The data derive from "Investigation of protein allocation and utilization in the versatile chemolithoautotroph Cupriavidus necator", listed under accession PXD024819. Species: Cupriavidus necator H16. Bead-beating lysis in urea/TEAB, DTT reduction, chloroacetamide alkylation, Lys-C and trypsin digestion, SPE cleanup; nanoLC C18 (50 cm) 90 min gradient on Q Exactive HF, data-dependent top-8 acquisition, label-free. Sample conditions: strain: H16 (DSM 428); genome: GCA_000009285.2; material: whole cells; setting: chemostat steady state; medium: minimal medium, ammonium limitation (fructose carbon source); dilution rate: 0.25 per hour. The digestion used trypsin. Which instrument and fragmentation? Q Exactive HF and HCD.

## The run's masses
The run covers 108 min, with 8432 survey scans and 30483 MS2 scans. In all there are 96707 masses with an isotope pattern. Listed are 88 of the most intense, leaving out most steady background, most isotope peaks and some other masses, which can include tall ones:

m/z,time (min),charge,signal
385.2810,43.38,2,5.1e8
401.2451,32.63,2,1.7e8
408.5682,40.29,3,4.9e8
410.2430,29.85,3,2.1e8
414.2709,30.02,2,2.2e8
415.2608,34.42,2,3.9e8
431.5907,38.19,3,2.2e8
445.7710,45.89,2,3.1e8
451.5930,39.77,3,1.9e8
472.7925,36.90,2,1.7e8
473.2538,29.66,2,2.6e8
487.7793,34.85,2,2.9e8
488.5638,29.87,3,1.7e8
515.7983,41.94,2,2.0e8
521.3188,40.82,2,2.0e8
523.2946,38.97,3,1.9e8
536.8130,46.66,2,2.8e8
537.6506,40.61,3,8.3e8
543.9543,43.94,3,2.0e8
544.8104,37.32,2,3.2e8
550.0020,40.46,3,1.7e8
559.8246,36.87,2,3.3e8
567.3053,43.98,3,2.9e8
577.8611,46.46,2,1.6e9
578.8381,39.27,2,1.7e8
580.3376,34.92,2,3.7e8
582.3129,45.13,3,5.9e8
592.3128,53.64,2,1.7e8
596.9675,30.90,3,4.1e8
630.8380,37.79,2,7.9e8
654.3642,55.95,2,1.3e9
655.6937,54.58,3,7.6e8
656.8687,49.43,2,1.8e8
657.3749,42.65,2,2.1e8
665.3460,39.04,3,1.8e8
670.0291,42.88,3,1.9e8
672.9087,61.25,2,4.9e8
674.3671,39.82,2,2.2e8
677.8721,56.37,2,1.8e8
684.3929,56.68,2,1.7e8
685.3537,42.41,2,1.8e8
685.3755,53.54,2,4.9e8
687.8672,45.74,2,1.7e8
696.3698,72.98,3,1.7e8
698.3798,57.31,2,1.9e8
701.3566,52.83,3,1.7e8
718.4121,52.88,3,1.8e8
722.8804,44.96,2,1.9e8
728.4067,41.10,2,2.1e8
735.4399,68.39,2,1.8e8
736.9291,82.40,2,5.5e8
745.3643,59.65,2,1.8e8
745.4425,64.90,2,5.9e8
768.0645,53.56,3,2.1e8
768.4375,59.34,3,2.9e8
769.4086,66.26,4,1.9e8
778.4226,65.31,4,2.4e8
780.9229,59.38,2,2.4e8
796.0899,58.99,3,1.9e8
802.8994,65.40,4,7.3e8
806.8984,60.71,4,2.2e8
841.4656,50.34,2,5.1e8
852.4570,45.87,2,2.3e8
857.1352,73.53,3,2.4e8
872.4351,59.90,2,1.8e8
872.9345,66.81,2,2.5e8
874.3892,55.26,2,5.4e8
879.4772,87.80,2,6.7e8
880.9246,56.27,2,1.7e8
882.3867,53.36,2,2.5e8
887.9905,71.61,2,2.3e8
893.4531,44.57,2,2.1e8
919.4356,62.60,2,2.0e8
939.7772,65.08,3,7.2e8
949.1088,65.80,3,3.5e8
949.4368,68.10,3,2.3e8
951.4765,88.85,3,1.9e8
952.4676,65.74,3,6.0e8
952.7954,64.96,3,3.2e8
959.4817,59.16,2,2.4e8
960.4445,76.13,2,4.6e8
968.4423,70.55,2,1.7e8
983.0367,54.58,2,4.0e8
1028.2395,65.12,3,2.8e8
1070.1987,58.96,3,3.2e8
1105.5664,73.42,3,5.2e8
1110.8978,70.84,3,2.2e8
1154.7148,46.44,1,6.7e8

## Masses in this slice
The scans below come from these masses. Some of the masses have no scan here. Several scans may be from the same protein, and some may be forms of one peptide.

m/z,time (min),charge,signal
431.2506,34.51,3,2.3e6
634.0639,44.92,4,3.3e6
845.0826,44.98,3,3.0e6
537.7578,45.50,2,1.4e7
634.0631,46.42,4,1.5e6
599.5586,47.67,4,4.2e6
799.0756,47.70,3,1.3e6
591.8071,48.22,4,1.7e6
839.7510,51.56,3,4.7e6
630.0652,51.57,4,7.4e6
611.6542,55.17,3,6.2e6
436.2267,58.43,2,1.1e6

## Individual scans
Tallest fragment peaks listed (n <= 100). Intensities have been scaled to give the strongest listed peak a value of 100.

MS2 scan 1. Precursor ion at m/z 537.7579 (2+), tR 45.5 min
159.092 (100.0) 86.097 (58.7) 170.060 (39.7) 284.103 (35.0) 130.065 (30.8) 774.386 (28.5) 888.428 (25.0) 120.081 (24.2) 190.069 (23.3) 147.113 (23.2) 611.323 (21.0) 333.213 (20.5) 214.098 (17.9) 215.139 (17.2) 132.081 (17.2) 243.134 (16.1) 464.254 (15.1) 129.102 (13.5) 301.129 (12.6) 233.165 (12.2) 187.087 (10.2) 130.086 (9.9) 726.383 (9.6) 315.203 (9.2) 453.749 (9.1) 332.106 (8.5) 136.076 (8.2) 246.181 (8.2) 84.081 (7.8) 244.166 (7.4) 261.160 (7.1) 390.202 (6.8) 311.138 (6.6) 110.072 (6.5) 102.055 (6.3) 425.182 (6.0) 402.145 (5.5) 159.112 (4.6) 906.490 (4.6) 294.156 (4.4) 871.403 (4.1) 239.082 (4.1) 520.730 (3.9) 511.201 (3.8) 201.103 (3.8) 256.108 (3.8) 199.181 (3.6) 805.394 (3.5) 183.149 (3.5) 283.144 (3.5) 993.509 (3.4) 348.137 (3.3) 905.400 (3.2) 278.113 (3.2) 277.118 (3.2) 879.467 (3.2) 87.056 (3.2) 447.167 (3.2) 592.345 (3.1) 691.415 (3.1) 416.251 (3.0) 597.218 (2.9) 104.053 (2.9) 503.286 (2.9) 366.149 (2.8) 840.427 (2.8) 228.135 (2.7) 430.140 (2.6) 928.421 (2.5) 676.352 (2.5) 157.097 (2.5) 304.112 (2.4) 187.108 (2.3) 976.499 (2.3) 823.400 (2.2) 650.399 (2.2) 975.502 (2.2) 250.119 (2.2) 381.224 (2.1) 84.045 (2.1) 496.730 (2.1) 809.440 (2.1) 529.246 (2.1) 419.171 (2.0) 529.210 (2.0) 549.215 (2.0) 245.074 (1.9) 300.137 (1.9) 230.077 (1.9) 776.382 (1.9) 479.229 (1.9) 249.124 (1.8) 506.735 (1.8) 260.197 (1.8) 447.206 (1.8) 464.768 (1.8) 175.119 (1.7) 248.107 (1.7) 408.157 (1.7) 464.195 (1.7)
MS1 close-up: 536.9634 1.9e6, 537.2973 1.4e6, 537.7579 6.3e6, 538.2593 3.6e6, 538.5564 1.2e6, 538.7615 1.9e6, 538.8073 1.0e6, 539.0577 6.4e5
Ranked matches:
  WNYFMSVK 99%
Fragment annotation: {"y1": 147.113, "y2": 246.181, "y3": 333.213, "y4": 464.254, "y5": 611.323, "y6": 774.386, "y7": 888.428, "b2": 301.129, "b3": 464.195, "y1-H2O": 129.102, "y1-NH3": 130.086, "y3-H2O": 315.203, "y7-NH3": 871.403, "b2-NH3": 284.103, "b3-NH3": 447.167, "prec-NH3^2": 529.246, "SV-CO internal": 159.112, "SV internal": 187.108, "NY-CO internal": 250.119, "NY internal": 278.113, "YF-CO internal": 283.144, "YF internal": 311.138, "FMS-H2O internal": 348.137, "FMS internal": 366.149, "NYF internal": 425.182, "YFMS internal": 529.210, "immonium K-NH3": 84.081, "immonium N": 87.056, "immonium M": 104.053, "immonium F": 120.081, "immonium Y": 136.076, "immonium W": 159.092}

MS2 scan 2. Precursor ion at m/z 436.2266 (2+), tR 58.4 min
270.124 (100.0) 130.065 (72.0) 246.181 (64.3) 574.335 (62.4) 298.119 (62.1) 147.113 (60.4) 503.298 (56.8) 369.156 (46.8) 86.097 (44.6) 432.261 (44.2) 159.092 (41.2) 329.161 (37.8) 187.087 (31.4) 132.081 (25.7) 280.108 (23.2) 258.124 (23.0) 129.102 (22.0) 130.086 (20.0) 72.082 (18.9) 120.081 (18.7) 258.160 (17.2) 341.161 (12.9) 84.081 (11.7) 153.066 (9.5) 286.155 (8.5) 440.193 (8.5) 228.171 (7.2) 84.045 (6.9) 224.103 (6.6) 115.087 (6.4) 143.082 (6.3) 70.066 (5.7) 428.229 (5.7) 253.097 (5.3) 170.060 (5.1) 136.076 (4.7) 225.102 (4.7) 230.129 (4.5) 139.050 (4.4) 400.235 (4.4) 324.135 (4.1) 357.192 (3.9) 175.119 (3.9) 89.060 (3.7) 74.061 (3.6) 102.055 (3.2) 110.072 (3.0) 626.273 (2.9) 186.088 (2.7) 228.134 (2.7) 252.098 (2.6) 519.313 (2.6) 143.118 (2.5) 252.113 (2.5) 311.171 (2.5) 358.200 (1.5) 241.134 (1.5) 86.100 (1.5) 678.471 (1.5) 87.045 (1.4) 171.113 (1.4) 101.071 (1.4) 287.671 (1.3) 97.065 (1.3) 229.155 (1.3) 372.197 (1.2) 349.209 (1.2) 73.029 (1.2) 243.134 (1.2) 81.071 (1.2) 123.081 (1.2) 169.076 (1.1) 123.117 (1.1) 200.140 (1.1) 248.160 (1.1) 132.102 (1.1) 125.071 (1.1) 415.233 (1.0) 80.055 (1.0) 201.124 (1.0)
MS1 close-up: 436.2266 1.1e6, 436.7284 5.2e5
Ranked matches:
  [Gln->pyro-Glu]-QWAAWVK 99%
Fragment annotation: {"y1": 147.113, "y2": 246.181, "y3": 432.261, "y4": 503.298, "y5": 574.335, "y5^2": 287.671, "b2": 298.119, "b3": 369.156, "b4": 440.193, "b5": 626.273, "y1-H2O": 129.102, "y1-NH3": 130.086, "y2-H2O": 228.171, "y2-NH3": 229.155, "y3-NH3": 415.233, "y6-NH3^2": 372.197, "b2-H2O": 280.108, "a1": 84.045, "a2": 270.124, "a3": 341.161, "AA-CO internal": 115.087, "AA internal": 143.082, "WA-CO internal": 230.129, "WA internal": 258.124, "WV-CO internal": 258.160, "WV internal": 286.155, "WAA internal": 329.161, "AWV internal": 357.192, "AAWV internal": 428.229, "immonium V": 72.082, "immonium K-NH3": 84.081, "immonium Q": 101.071, "immonium W": 159.092}

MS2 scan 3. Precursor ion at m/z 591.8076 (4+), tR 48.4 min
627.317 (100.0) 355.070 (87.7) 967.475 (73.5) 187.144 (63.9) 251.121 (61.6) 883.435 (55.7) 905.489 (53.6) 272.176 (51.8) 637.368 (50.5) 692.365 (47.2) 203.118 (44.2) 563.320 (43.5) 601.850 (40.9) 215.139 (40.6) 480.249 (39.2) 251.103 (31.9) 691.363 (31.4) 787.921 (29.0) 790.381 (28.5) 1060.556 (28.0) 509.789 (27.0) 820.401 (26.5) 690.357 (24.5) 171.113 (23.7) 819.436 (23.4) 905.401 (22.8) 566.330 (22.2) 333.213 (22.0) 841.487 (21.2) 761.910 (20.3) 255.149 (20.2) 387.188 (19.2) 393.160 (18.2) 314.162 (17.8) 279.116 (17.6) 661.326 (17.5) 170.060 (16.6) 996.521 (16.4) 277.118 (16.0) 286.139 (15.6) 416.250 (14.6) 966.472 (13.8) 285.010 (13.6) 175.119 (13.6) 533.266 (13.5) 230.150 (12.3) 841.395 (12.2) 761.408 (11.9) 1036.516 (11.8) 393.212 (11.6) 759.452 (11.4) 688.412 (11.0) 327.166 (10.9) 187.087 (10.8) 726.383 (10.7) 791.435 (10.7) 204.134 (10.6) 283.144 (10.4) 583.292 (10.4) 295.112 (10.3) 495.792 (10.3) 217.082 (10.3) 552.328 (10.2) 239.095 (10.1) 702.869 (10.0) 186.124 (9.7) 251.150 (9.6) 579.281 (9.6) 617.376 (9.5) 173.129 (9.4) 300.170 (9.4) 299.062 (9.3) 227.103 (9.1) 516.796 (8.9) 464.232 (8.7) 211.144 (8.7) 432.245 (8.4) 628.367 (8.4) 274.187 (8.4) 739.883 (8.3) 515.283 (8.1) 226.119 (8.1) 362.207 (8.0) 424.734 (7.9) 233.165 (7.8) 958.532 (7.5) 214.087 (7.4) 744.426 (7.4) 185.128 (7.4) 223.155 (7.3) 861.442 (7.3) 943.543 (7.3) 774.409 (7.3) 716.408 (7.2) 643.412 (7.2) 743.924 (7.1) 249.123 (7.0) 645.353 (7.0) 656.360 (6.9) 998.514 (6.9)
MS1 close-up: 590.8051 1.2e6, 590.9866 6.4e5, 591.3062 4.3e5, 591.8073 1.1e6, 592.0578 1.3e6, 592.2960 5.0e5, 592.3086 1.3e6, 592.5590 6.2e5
Ranked matches:
  GIDTKPLVGHLAAWN[Deamidated]YFM[Oxidation]SVK 99%
Fragment annotation: {"y3": 333.213, "y4": 480.249, "y5": 627.317, "y5^2": 314.162, "y6": 790.381, "y7": 905.401, "y14^2": 820.401, "b2": 171.113, "b3": 286.139, "b4": 387.188, "b5": 515.283, "b10^2": 509.789, "b11^2": 566.330, "b12^2": 601.850, "b13^2": 637.368, "b15^2": 787.921, "y4-CH4SO": 416.250, "y5-CH4SO": 563.320, "y6-CH4SO": 726.383, "b13-H2O^2": 628.367, "PLVGHL internal": 617.376}

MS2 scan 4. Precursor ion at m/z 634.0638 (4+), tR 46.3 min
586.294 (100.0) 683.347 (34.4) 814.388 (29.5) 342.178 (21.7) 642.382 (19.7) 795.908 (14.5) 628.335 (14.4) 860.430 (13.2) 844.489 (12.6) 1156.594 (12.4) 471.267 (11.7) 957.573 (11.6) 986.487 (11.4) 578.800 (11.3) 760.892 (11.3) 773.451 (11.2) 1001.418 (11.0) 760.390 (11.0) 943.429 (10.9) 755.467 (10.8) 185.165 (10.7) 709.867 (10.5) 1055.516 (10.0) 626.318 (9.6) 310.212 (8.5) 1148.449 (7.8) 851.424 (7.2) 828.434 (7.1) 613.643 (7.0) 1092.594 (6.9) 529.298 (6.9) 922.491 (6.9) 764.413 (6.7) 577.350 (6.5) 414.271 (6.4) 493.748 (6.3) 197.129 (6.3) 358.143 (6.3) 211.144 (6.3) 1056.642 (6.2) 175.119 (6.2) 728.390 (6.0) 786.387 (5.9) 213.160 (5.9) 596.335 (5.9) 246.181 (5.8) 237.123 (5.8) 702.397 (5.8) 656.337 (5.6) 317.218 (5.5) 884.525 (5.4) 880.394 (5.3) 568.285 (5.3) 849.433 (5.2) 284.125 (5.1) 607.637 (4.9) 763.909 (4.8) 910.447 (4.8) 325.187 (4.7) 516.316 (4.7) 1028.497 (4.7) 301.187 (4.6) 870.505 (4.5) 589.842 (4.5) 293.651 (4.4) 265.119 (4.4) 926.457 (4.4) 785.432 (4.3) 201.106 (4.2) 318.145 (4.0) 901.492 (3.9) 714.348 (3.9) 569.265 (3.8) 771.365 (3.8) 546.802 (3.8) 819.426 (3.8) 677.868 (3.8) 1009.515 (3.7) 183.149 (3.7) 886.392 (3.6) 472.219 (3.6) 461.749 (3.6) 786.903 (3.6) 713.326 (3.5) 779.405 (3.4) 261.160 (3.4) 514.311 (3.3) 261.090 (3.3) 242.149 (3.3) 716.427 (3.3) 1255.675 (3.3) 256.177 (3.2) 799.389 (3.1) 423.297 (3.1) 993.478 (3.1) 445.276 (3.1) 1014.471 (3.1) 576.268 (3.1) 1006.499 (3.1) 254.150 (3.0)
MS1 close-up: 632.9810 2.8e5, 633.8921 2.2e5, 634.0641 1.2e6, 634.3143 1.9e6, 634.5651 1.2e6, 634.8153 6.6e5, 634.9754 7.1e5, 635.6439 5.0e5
Ranked matches:
  RVTNDPMEATYVGIHM[Oxidation]WAQAVK 99%
Fragment annotation: {"y2": 246.181, "y3": 317.218, "y4": 445.276, "y5": 516.316, "y6": 702.397, "y7": 849.433, "y8": 986.487, "y8^2": 493.748, "y10": 1156.594, "y10^2": 578.800, "y11^2": 628.335, "y12^2": 709.867, "y13^2": 760.390, "y14^2": 795.908, "y15^2": 860.430, "b2": 256.177, "b4": 471.267, "b5": 586.294, "b5^2": 293.651, "b6": 683.347, "b6^2": 342.178, "b7": 814.388, "b8": 943.429, "b8^2": 472.219, "b9": 1014.471, "y7-CH4SO": 785.432, "y8-CH4SO": 922.491, "y8-CH4SO^2": 461.749, "y10-CH4SO": 1092.594, "y10-CH4SO^2": 546.802, "y11-CH4SO^2": 596.335, "y12-CH4SO^2": 677.868, "y13-CH4SO^2": 728.390, "y14-CH4SO^2": 763.909, "y14-H2O^2": 786.903, "y15-CH4SO^2": 828.434, "y15-H2O^2": 851.424, "b5-H2O": 568.285, "b5-NH3": 569.265, "TY-CO internal": 237.123, "ME internal": 261.090, "TY internal": 265.119, "PME internal": 358.143, "y13^2 13C": 760.892, "y14-CH4SO^2 13C": 764.413}
Apparently also in the isolation window: DVRDVADDDM[Oxidation]ILDIGPK, charge 3, m/z 634.98; its peaks: y3 301.187, y4 414.271, y5 529.298, y6 642.382, b6 656.337, y7 755.467, b7 771.365, b8 886.392, b9 1001.418, b10 1148.449

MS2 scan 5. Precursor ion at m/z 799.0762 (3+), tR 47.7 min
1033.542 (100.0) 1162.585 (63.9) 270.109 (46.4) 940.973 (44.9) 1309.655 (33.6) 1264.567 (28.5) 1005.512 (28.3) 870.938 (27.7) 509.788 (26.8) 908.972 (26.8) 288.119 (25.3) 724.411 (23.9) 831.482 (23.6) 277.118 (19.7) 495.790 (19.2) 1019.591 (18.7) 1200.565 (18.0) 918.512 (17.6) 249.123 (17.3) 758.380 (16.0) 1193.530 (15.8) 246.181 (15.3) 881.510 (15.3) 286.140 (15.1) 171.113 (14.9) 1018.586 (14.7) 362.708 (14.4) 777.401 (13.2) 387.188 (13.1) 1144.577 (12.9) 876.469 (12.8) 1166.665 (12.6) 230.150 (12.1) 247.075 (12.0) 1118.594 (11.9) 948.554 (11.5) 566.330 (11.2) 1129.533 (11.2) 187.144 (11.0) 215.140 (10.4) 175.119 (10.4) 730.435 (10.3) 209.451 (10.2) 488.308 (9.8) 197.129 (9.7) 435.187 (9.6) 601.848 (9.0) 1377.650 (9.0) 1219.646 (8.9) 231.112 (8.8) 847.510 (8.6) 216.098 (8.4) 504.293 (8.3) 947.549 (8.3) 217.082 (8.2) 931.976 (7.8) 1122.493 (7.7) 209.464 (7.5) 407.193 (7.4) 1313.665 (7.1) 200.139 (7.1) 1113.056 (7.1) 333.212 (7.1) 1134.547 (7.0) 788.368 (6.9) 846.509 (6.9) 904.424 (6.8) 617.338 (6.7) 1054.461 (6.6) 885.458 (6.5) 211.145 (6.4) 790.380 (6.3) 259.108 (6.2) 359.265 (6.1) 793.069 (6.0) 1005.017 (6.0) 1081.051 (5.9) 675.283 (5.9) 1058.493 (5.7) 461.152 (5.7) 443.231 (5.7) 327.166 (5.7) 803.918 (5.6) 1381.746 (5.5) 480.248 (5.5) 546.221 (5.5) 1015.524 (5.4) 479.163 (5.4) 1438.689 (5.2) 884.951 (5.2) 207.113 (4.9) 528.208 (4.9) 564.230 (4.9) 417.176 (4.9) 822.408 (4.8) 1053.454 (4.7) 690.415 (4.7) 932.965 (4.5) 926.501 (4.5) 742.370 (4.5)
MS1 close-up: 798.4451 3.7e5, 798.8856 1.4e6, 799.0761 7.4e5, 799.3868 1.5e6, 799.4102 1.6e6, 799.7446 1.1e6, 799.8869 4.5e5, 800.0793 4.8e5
Against scan 3, this peptide measures about 31.01 Da heavier. Recurring here: that scan's b3, b4, b10^2, b11^2, b12^2, y3, y4 and y6.
Ranked matches:
  GIDTKPLVGHLAAW[Dioxidation]NYFM[Oxidation]SVK 90%
Fragment annotation: {"y2": 246.181, "y3": 333.212, "y4": 480.248, "y6": 790.380, "y7": 904.424, "y8": 1122.493, "y9": 1193.530, "y10": 1264.567, "y11": 1377.650, "y16^2": 940.973, "y17^2": 1005.017, "y19^2": 1113.056, "y19^3": 742.370, "b2": 171.113, "b3": 286.140, "b4": 387.188, "b9": 881.510, "b10^2": 509.788, "b11^2": 566.330, "b12^2": 601.848, "b16^2": 884.951, "y8-CH4SO": 1058.493, "y9-CH4SO": 1129.533, "y10-CH4SO": 1200.565, "y16-CH4SO^2": 908.972, "y19-CH4SO^2": 1081.051, "prec-H2O^3": 793.069, "PLVGH internal": 504.293, "b16^2 13C": 885.458}

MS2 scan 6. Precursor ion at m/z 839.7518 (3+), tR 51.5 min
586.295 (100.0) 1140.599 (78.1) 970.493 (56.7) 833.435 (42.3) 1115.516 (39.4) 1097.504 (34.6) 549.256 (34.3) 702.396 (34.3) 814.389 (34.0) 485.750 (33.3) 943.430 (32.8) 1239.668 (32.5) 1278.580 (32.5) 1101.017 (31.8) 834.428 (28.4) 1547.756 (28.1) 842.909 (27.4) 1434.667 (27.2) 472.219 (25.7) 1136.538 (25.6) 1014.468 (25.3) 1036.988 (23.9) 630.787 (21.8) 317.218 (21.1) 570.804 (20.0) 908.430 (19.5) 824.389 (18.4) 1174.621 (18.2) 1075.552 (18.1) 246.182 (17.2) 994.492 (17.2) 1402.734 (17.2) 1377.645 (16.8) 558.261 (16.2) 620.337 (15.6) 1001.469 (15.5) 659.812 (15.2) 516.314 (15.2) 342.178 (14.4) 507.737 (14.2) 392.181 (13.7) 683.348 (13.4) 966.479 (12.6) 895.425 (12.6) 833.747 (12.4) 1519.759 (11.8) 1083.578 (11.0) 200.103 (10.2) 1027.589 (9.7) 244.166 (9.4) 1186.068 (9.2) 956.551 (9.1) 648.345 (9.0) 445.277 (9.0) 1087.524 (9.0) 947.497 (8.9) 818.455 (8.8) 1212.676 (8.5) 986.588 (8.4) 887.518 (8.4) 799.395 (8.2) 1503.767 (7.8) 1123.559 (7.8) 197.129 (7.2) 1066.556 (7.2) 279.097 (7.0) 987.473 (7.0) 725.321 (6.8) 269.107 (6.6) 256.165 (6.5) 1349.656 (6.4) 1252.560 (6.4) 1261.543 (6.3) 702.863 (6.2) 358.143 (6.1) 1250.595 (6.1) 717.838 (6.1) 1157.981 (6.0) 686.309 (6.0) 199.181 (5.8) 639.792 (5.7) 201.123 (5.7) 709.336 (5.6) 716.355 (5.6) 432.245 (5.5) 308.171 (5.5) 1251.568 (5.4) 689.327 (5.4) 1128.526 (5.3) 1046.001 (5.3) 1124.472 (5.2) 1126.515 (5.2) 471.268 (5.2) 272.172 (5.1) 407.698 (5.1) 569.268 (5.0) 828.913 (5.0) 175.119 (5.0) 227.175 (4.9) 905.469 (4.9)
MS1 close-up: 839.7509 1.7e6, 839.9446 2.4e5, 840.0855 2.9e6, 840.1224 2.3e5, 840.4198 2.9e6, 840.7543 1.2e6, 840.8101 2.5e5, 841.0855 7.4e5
Relative to scan 4, the neutral mass is about 15.99 Da lighter. Recurring here: scan 4's b8, b8^2, b9, y2, y3, y4, y5 and y6. Moved by the same mass, divided by the ion's charge: that scan's y7 to 833.435, y8 to 970.493, y8^2 to 485.750, y10 to 1140.599, y10^2 to 570.804.
Ranked matches:
  RVTNDPMEATYVGIHMWAQAVK 99%
Fragment annotation: {"y2": 246.182, "y3": 317.218, "y4": 445.277, "y5": 516.314, "y6": 702.396, "y7": 833.435, "y8": 970.493, "y8^2": 485.750, "y9": 1083.578, "y10": 1140.599, "y10^2": 570.804, "y11": 1239.668, "y11^2": 620.337, "y12": 1402.734, "y13": 1503.767, "y17^2": 966.479, "b4": 471.268, "b5": 586.295, "b6": 683.348, "b6^2": 342.178, "b7": 814.389, "b7^2": 407.698, "b8": 943.430, "b8^2": 472.219, "b9": 1014.468, "b9^2": 507.737, "b10": 1115.516, "b10^2": 558.261, "b11": 1278.580, "b11^2": 639.792, "b12": 1377.645, "b12^2": 689.327, "b13": 1434.667, "b13^2": 717.838, "b14": 1547.756, "b15^2": 842.909, "b16^2": 908.430, "b17^2": 1001.469, "b18^2": 1036.988, "b19^2": 1101.017, "b20^2": 1136.538, "b21^2": 1186.068, "y9-NH3": 1066.556, "b5-NH3": 569.268, "b10-H2O": 1097.504, "b10-H2O^2": 549.256, "b11-NH3": 1261.543, "b11-H2O^2": 630.787, "a10": 1087.524, "a12": 1349.656, "a14": 1519.759, "prec-H2O^3": 833.747, "AQ internal": 200.103, "VT internal": 201.123, "HM internal": 269.107, "GIH internal": 308.171, "PME internal": 358.143}

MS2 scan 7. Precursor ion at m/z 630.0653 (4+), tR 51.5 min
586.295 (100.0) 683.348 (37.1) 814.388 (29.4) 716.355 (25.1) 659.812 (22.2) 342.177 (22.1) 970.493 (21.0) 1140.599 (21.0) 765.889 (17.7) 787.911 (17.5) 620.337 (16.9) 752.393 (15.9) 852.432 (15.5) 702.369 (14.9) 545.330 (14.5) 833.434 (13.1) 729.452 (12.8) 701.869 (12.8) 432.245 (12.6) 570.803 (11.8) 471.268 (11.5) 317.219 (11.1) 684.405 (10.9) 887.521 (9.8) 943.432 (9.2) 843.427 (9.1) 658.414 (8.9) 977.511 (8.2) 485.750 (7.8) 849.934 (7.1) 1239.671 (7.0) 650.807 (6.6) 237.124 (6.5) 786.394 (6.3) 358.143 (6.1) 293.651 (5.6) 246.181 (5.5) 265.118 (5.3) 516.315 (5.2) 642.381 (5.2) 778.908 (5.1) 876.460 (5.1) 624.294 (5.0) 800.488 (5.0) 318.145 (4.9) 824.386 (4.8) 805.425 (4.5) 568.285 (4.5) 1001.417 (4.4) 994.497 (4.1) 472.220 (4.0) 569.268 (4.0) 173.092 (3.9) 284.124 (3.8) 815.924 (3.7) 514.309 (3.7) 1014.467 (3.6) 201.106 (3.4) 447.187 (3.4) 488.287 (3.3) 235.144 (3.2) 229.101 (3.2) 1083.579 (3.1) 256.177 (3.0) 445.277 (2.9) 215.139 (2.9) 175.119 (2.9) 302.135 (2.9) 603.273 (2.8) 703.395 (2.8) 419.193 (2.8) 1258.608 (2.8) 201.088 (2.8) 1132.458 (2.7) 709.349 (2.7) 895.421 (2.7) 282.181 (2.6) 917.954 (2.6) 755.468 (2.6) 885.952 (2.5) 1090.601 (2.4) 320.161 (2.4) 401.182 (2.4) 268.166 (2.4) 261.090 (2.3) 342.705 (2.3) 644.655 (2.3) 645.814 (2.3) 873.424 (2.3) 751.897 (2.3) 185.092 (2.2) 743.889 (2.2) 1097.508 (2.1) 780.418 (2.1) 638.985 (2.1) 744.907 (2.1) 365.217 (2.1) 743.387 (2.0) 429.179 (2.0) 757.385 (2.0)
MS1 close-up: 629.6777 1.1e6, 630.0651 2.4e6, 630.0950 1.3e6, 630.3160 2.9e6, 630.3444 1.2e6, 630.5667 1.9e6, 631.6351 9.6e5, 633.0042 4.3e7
The same neutral mass as scan 6, at another charge and at about the same time. Recurring here: scan 6's y7, y8, y8^2, y9, y10, y10^2, y11 and y11^2.
Ranked matches:
  RVTNDPMEATYVGIHMWAQAVK 99%
Fragment annotation: {"y2": 246.181, "y3": 317.219, "y4": 445.277, "y5": 516.315, "y7": 833.434, "y8": 970.493, "y8^2": 485.750, "y9": 1083.579, "y10": 1140.599, "y10^2": 570.803, "y11": 1239.671, "y11^2": 620.337, "y12^2": 701.869, "y13^2": 752.393, "y14^2": 787.911, "y15^2": 852.432, "y16^2": 917.954, "y17^3": 644.655, "b2": 256.177, "b4": 471.268, "b5": 586.295, "b5^2": 293.651, "b6": 683.348, "b6^2": 342.177, "b7": 814.388, "b8": 943.432, "b8^2": 472.220, "b9": 1014.467, "y13-H2O^2": 743.387, "y14-H2O^2": 778.908, "y15-H2O^2": 843.427, "b5-H2O": 568.285, "b5-NH3": 569.268, "b10-H2O": 1097.508, "a7": 786.394, "AT internal": 173.092, "EA internal": 201.088, "PM-CO internal": 201.106, "PM internal": 229.101, "TY-CO internal": 237.124, "ME internal": 261.090, "TY internal": 265.118, "EAT-H2O internal": 284.124, "EAT internal": 302.135, "YVG internal": 320.161, "PME internal": 358.143, "PMEA internal": 429.179, "y12^2 13C": 702.369, "y13-H2O^2 13C": 743.889}
Apparently also in the isolation window: DVRDVADDDMILDIGPK, charge 3, m/z 629.64; its peaks: y6 642.381, y7 755.468, b9 1001.417, b10 1132.458

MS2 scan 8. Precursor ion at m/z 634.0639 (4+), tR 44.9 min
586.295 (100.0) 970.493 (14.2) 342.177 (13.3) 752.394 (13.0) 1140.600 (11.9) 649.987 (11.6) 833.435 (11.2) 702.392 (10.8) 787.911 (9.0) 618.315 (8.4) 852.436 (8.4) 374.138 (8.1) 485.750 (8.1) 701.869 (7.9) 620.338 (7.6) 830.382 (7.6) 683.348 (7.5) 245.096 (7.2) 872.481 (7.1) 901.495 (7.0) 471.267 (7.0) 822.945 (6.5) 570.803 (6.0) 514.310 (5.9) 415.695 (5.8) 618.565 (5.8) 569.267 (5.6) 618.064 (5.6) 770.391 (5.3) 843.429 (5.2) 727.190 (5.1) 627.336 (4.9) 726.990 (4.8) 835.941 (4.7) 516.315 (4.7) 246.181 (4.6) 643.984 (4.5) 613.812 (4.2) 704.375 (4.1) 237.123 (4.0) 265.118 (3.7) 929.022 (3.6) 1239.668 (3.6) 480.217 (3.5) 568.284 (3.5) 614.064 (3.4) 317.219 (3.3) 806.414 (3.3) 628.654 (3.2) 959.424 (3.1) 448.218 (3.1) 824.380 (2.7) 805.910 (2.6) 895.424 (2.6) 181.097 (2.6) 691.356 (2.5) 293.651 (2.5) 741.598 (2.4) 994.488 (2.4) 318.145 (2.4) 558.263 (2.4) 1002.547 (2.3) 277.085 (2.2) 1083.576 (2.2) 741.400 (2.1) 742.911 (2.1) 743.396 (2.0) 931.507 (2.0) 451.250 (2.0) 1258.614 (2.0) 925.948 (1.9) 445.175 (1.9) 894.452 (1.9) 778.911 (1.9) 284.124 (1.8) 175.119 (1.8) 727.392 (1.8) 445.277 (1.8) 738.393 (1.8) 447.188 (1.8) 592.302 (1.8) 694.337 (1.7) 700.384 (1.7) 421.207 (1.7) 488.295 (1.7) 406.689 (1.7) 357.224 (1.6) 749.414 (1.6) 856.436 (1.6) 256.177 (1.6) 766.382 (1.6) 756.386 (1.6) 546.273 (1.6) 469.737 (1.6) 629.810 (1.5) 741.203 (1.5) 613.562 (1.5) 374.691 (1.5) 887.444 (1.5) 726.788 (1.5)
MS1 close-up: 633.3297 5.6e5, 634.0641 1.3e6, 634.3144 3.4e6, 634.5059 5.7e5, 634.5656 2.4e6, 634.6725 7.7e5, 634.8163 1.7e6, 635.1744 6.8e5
The same precursor as scan 4. A modification may sit on another residue here, which would move the fragments between the two sites. Shared peaks include that scan's b5^2, b6, b6^2, y2, y3, y4, y5 and y6.
Ranked matches:
  RVTNDPM[Oxidation]EATYVGIHMWAQAVK 99%
Fragment annotation: {"y2": 246.181, "y3": 317.219, "y4": 445.277, "y5": 516.315, "y6": 702.392, "y7": 833.435, "y8": 970.493, "y8^2": 485.750, "y9": 1083.576, "y10": 1140.600, "y10^2": 570.803, "y11": 1239.668, "y11^2": 620.338, "y12^2": 701.869, "y13^2": 752.394, "y14^2": 787.911, "y15^2": 852.436, "y16^2": 925.948, "y17^3": 649.987, "b2": 256.177, "b3": 357.224, "b4": 471.267, "b5": 586.295, "b5^2": 293.651, "b6": 683.348, "b6^2": 342.177, "b7": 830.382, "b7^2": 415.695, "b8": 959.424, "b8^2": 480.217, "y14-H2O^2": 778.911, "y15-H2O^2": 843.429, "b5-H2O": 568.284, "b5-NH3": 569.267, "b7-CH4SO": 766.382, "b7-H2O^2": 406.689, "b8-CH4SO": 895.424, "prec-CH4SO^4": 618.064, "prec-NH3^4": 629.810, "TY-CO internal": 237.123, "PM[Oxidation] internal": 245.096, "TY internal": 265.118, "M[Oxidation]E internal": 277.085, "PM[Oxidation]E internal": 374.138, "TYVG internal": 421.207, "PM[Oxidation]EA internal": 445.175, "prec-CH4SO^4 13C": 618.315, "prec-CH4SO^4 13C2": 618.565}

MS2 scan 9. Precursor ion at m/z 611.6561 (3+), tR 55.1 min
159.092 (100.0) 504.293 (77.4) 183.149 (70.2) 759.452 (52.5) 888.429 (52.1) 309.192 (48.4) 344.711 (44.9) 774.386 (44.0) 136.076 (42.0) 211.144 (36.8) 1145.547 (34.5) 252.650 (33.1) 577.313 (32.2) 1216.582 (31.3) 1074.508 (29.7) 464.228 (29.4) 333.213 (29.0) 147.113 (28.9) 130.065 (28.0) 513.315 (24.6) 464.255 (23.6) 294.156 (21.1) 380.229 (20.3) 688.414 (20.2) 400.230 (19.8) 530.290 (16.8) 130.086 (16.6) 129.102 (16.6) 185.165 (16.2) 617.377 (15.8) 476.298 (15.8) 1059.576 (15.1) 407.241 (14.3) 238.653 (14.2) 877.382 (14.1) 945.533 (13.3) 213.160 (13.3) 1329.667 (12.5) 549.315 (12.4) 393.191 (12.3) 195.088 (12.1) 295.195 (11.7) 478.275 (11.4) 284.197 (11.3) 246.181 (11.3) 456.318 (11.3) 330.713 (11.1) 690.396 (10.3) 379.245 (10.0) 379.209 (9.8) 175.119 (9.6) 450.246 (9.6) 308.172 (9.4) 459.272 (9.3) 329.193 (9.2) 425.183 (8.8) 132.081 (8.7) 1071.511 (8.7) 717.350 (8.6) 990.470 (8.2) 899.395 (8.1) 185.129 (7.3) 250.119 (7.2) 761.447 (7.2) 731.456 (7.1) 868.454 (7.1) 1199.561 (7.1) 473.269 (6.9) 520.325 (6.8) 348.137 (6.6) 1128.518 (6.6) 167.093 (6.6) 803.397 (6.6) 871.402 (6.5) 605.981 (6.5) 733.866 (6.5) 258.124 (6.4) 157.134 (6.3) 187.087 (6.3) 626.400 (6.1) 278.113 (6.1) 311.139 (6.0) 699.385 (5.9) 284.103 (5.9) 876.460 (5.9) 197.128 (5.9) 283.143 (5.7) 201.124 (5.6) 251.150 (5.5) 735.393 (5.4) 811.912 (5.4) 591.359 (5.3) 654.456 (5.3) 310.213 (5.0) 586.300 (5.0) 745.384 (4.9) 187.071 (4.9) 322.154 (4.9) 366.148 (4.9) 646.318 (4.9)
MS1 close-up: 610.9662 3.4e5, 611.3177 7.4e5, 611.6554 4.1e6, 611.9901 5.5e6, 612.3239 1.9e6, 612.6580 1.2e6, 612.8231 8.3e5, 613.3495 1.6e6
Against scan 1, this peptide measures about 758.45 Da heavier. Shared peaks include scan 1's y1, y2, y3, y4, y6 and y7. Shifted by that mass: scan 1's b2 to 1059.576 (b10 here).
Ranked matches:
  PLVGHLAAWNYFMSVK 99%
Fragment annotation: {"y1": 147.113, "y2": 246.181, "y3": 333.213, "y4": 464.255, "y6": 774.386, "y7": 888.429, "y8": 1074.508, "y9": 1145.547, "y10": 1216.582, "y11": 1329.667, "y12^2": 733.866, "y14^2": 811.912, "y15^2": 868.454, "b2": 211.144, "b3": 310.213, "b5": 504.293, "b5^2": 252.650, "b6": 617.377, "b6^2": 309.192, "b7": 688.414, "b7^2": 344.711, "b8": 759.452, "b8^2": 380.229, "b9": 945.533, "b9^2": 473.269, "b10": 1059.576, "b10^2": 530.290, "y1-H2O": 129.102, "y1-NH3": 130.086, "y7-NH3": 871.402, "y9-NH3": 1128.518, "y10-NH3": 1199.561, "y14-NH3^2": 803.397, "a2": 183.149, "a5": 476.298, "a8": 731.456, "prec-NH3^3": 605.981, "LA-CO internal": 157.134, "GH-CO internal": 167.093, "LA internal": 185.129, "LV-CO internal": 185.165, "GH internal": 195.088, "LV internal": 213.160, "NY-CO internal": 250.119, "HL internal": 251.150, "AW internal": 258.124, "NY internal": 278.113, "YF-CO internal": 283.143, "VGH internal": 294.156, "GHL internal": 308.172, "YF internal": 311.139, "FMS-H2O internal": 348.137, "FMS internal": 366.148, "GHLA internal": 379.209, "LVGH internal": 407.241, "NYF internal": 425.183, "immonium Y": 136.076, "immonium W": 159.092}

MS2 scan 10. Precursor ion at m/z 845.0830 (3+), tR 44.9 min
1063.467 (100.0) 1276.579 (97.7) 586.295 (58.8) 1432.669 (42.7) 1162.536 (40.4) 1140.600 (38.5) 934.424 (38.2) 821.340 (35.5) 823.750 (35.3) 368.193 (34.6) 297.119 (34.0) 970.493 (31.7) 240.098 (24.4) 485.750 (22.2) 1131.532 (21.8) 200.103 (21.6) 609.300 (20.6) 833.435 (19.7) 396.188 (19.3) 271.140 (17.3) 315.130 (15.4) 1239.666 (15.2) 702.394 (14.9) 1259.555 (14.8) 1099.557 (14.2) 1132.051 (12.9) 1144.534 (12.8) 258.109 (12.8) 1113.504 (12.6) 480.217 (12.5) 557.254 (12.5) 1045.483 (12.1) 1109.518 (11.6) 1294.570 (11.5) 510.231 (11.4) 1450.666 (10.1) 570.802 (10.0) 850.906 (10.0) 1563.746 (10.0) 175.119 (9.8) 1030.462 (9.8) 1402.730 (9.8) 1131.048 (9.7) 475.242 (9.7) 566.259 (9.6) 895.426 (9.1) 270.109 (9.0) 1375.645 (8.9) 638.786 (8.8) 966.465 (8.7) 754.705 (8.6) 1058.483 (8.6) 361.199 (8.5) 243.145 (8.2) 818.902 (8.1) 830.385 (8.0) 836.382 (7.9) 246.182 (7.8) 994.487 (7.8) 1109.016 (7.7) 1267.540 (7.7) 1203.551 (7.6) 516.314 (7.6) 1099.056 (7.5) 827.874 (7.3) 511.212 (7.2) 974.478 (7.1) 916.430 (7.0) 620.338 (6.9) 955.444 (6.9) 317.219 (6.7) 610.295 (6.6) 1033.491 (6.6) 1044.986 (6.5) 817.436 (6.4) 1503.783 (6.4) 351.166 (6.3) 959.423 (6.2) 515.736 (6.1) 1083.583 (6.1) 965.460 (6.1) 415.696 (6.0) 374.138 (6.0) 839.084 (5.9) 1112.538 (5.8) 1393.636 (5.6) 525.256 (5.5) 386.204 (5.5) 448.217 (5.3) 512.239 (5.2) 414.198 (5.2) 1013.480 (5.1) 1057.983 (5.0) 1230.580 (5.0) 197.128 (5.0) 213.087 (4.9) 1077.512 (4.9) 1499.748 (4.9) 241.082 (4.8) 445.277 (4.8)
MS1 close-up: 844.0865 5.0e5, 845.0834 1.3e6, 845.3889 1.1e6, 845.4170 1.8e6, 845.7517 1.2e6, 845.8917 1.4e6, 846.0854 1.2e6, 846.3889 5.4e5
The same neutral mass as scan 8, in a different charge state and at about the same time. Recurring here: scan 8's y7, y8, y8^2, y9, y10, y10^2, y11 and y11^2.
Ranked matches:
  RVTNDPM[Oxidation]EATYVGIHMWAQAVK 99%
Fragment annotation: {"y2": 246.182, "y3": 317.219, "y4": 445.277, "y5": 516.314, "y6": 702.394, "y7": 833.435, "y8": 970.493, "y8^2": 485.750, "y9": 1083.583, "y10": 1140.600, "y10^2": 570.802, "y11": 1239.666, "y11^2": 620.338, "y12": 1402.730, "y13": 1503.783, "y17^2": 974.478, "b5": 586.295, "b7": 830.385, "b7^2": 415.696, "b8": 959.423, "b8^2": 480.217, "b9": 1030.462, "b9^2": 515.736, "b10^2": 566.259, "b11": 1294.570, "b12": 1393.636, "b13": 1450.666, "b14": 1563.746, "b15^2": 850.906, "b16^2": 916.430, "b18^2": 1044.986, "b19^2": 1109.016, "b20^2": 1144.534, "b8-CH4SO": 895.426, "b9-CH4SO": 966.465, "b10-H2O": 1113.504, "b10-H2O^2": 557.254, "b11-CH4SO": 1230.580, "b11-H2O^2": 638.786, "b14-CH4SO": 1499.748, "prec-CH4SO^3": 823.750, "prec-H2O^3": 839.084, "AQ internal": 200.103, "DP internal": 213.087, "AQA internal": 271.140, "PM[Oxidation]E internal": 374.138, "b18^2 13C": 1045.483, "b19^2 13C": 1109.518}

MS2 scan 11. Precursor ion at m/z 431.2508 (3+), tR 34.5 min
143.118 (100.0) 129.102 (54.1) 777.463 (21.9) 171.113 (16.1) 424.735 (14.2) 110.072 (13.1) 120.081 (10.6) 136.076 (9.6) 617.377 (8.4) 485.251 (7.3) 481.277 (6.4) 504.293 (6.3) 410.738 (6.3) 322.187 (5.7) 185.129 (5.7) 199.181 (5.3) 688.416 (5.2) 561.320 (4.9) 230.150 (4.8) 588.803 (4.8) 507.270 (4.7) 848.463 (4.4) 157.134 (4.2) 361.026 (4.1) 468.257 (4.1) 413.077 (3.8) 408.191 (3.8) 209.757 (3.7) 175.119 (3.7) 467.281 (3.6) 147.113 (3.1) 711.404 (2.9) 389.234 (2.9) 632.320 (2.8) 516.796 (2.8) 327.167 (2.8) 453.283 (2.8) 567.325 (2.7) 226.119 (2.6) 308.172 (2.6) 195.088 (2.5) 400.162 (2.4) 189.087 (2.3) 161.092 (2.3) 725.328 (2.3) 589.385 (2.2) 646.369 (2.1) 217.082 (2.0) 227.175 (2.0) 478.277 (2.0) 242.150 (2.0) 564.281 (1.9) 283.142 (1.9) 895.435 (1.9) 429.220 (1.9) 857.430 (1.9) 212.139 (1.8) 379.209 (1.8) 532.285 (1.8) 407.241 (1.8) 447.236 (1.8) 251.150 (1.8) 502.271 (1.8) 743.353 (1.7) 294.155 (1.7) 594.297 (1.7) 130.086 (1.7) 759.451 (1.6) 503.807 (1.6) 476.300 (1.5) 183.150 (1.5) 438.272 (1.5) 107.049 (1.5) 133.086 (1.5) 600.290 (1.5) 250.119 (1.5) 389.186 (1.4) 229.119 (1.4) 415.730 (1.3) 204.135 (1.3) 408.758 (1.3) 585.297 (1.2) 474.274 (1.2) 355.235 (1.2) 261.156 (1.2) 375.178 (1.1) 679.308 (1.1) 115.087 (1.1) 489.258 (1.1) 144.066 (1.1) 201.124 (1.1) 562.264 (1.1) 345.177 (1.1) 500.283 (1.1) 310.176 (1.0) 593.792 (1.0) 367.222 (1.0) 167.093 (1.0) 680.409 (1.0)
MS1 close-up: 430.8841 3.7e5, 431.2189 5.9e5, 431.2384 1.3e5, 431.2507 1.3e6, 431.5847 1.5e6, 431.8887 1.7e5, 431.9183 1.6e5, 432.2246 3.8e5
Against scan 5, the neutral mass is about 1103.48 Da lighter. Shared peaks include scan 5's b2. Shifted by that mass, divided by the ion's charge: that scan's y10 to 161.092 (y2 here), y16^2 to 389.234 (y8^2 here), y17^2 to 453.283 (y9^2 here), y19^2 to 561.320 (y11^2 here).
Ranked matches:
  GIDTKPLVGHLAA 99%
Fragment annotation: {"y2": 161.092, "y5": 468.257, "y6": 567.325, "y7": 680.409, "y8": 777.463, "y8^2": 389.234, "y9^2": 453.283, "y10^2": 503.807, "y11^2": 561.320, "b2": 171.113, "a2": 143.118, "prec^2": 646.369, "VGH internal": 294.155, "GHL internal": 308.172, "HLA internal": 322.187, "DTK-H2O internal": 327.167, "DTK internal": 345.177, "GHLA internal": 379.209, "LVGH internal": 407.241, "PLVGH internal": 504.293, "PLVGHL internal": 617.377, "immonium H": 110.072}

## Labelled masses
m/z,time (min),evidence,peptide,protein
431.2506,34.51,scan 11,GIDTKPLVGHLAA,Urea ABC transporter substrate-binding protein (A0A1U9UKT3)
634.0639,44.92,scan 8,RVTNDPM[Oxidation]EATYVGIHMWAQAVK,Urea ABC transporter substrate-binding protein (A0A1U9UKT3)
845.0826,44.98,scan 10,RVTNDPM[Oxidation]EATYVGIHMWAQAVK,Urea ABC transporter substrate-binding protein (A0A1U9UKT3)
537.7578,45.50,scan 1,WNYFMSVK,Urea ABC transporter substrate-binding protein (A0A1U9UKT3)
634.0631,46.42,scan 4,RVTNDPMEATYVGIHM[Oxidation]WAQAVK,Urea ABC transporter substrate-binding protein (A0A1U9UKT3)
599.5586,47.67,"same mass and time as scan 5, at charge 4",GIDTKPLVGHLAAW[Dioxidation]NYFM[Oxidation]SVK,Urea ABC transporter substrate-binding protein (A0A1U9UKT3)
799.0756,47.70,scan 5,GIDTKPLVGHLAAW[Dioxidation]NYFM[Oxidation]SVK,Urea ABC transporter substrate-binding protein (A0A1U9UKT3)
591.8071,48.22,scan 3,GIDTKPLVGHLAAWN[Deamidated]YFM[Oxidation]SVK,Urea ABC transporter substrate-binding protein (A0A1U9UKT3)
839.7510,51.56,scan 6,RVTNDPMEATYVGIHMWAQAVK,Urea ABC transporter substrate-binding protein (A0A1U9UKT3)
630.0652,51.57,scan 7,RVTNDPMEATYVGIHMWAQAVK,Urea ABC transporter substrate-binding protein (A0A1U9UKT3)
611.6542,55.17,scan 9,PLVGHLAAWNYFMSVK,Urea ABC transporter substrate-binding protein (A0A1U9UKT3)
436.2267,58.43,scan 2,[Gln->pyro-Glu]-QWAAWVK,Urea ABC transporter substrate-binding protein (A0A1U9UKT3)

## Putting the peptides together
- Scans 1, 2, 3, 4, 5, 6, 7, 8, 9, 10 and 11: 6 peptides of Urea ABC transporter substrate-binding protein (BJN34_05700, A0A1U9UKT3). These scans cover residues 271-291, 301-307 and 317-338 of its 418 residues.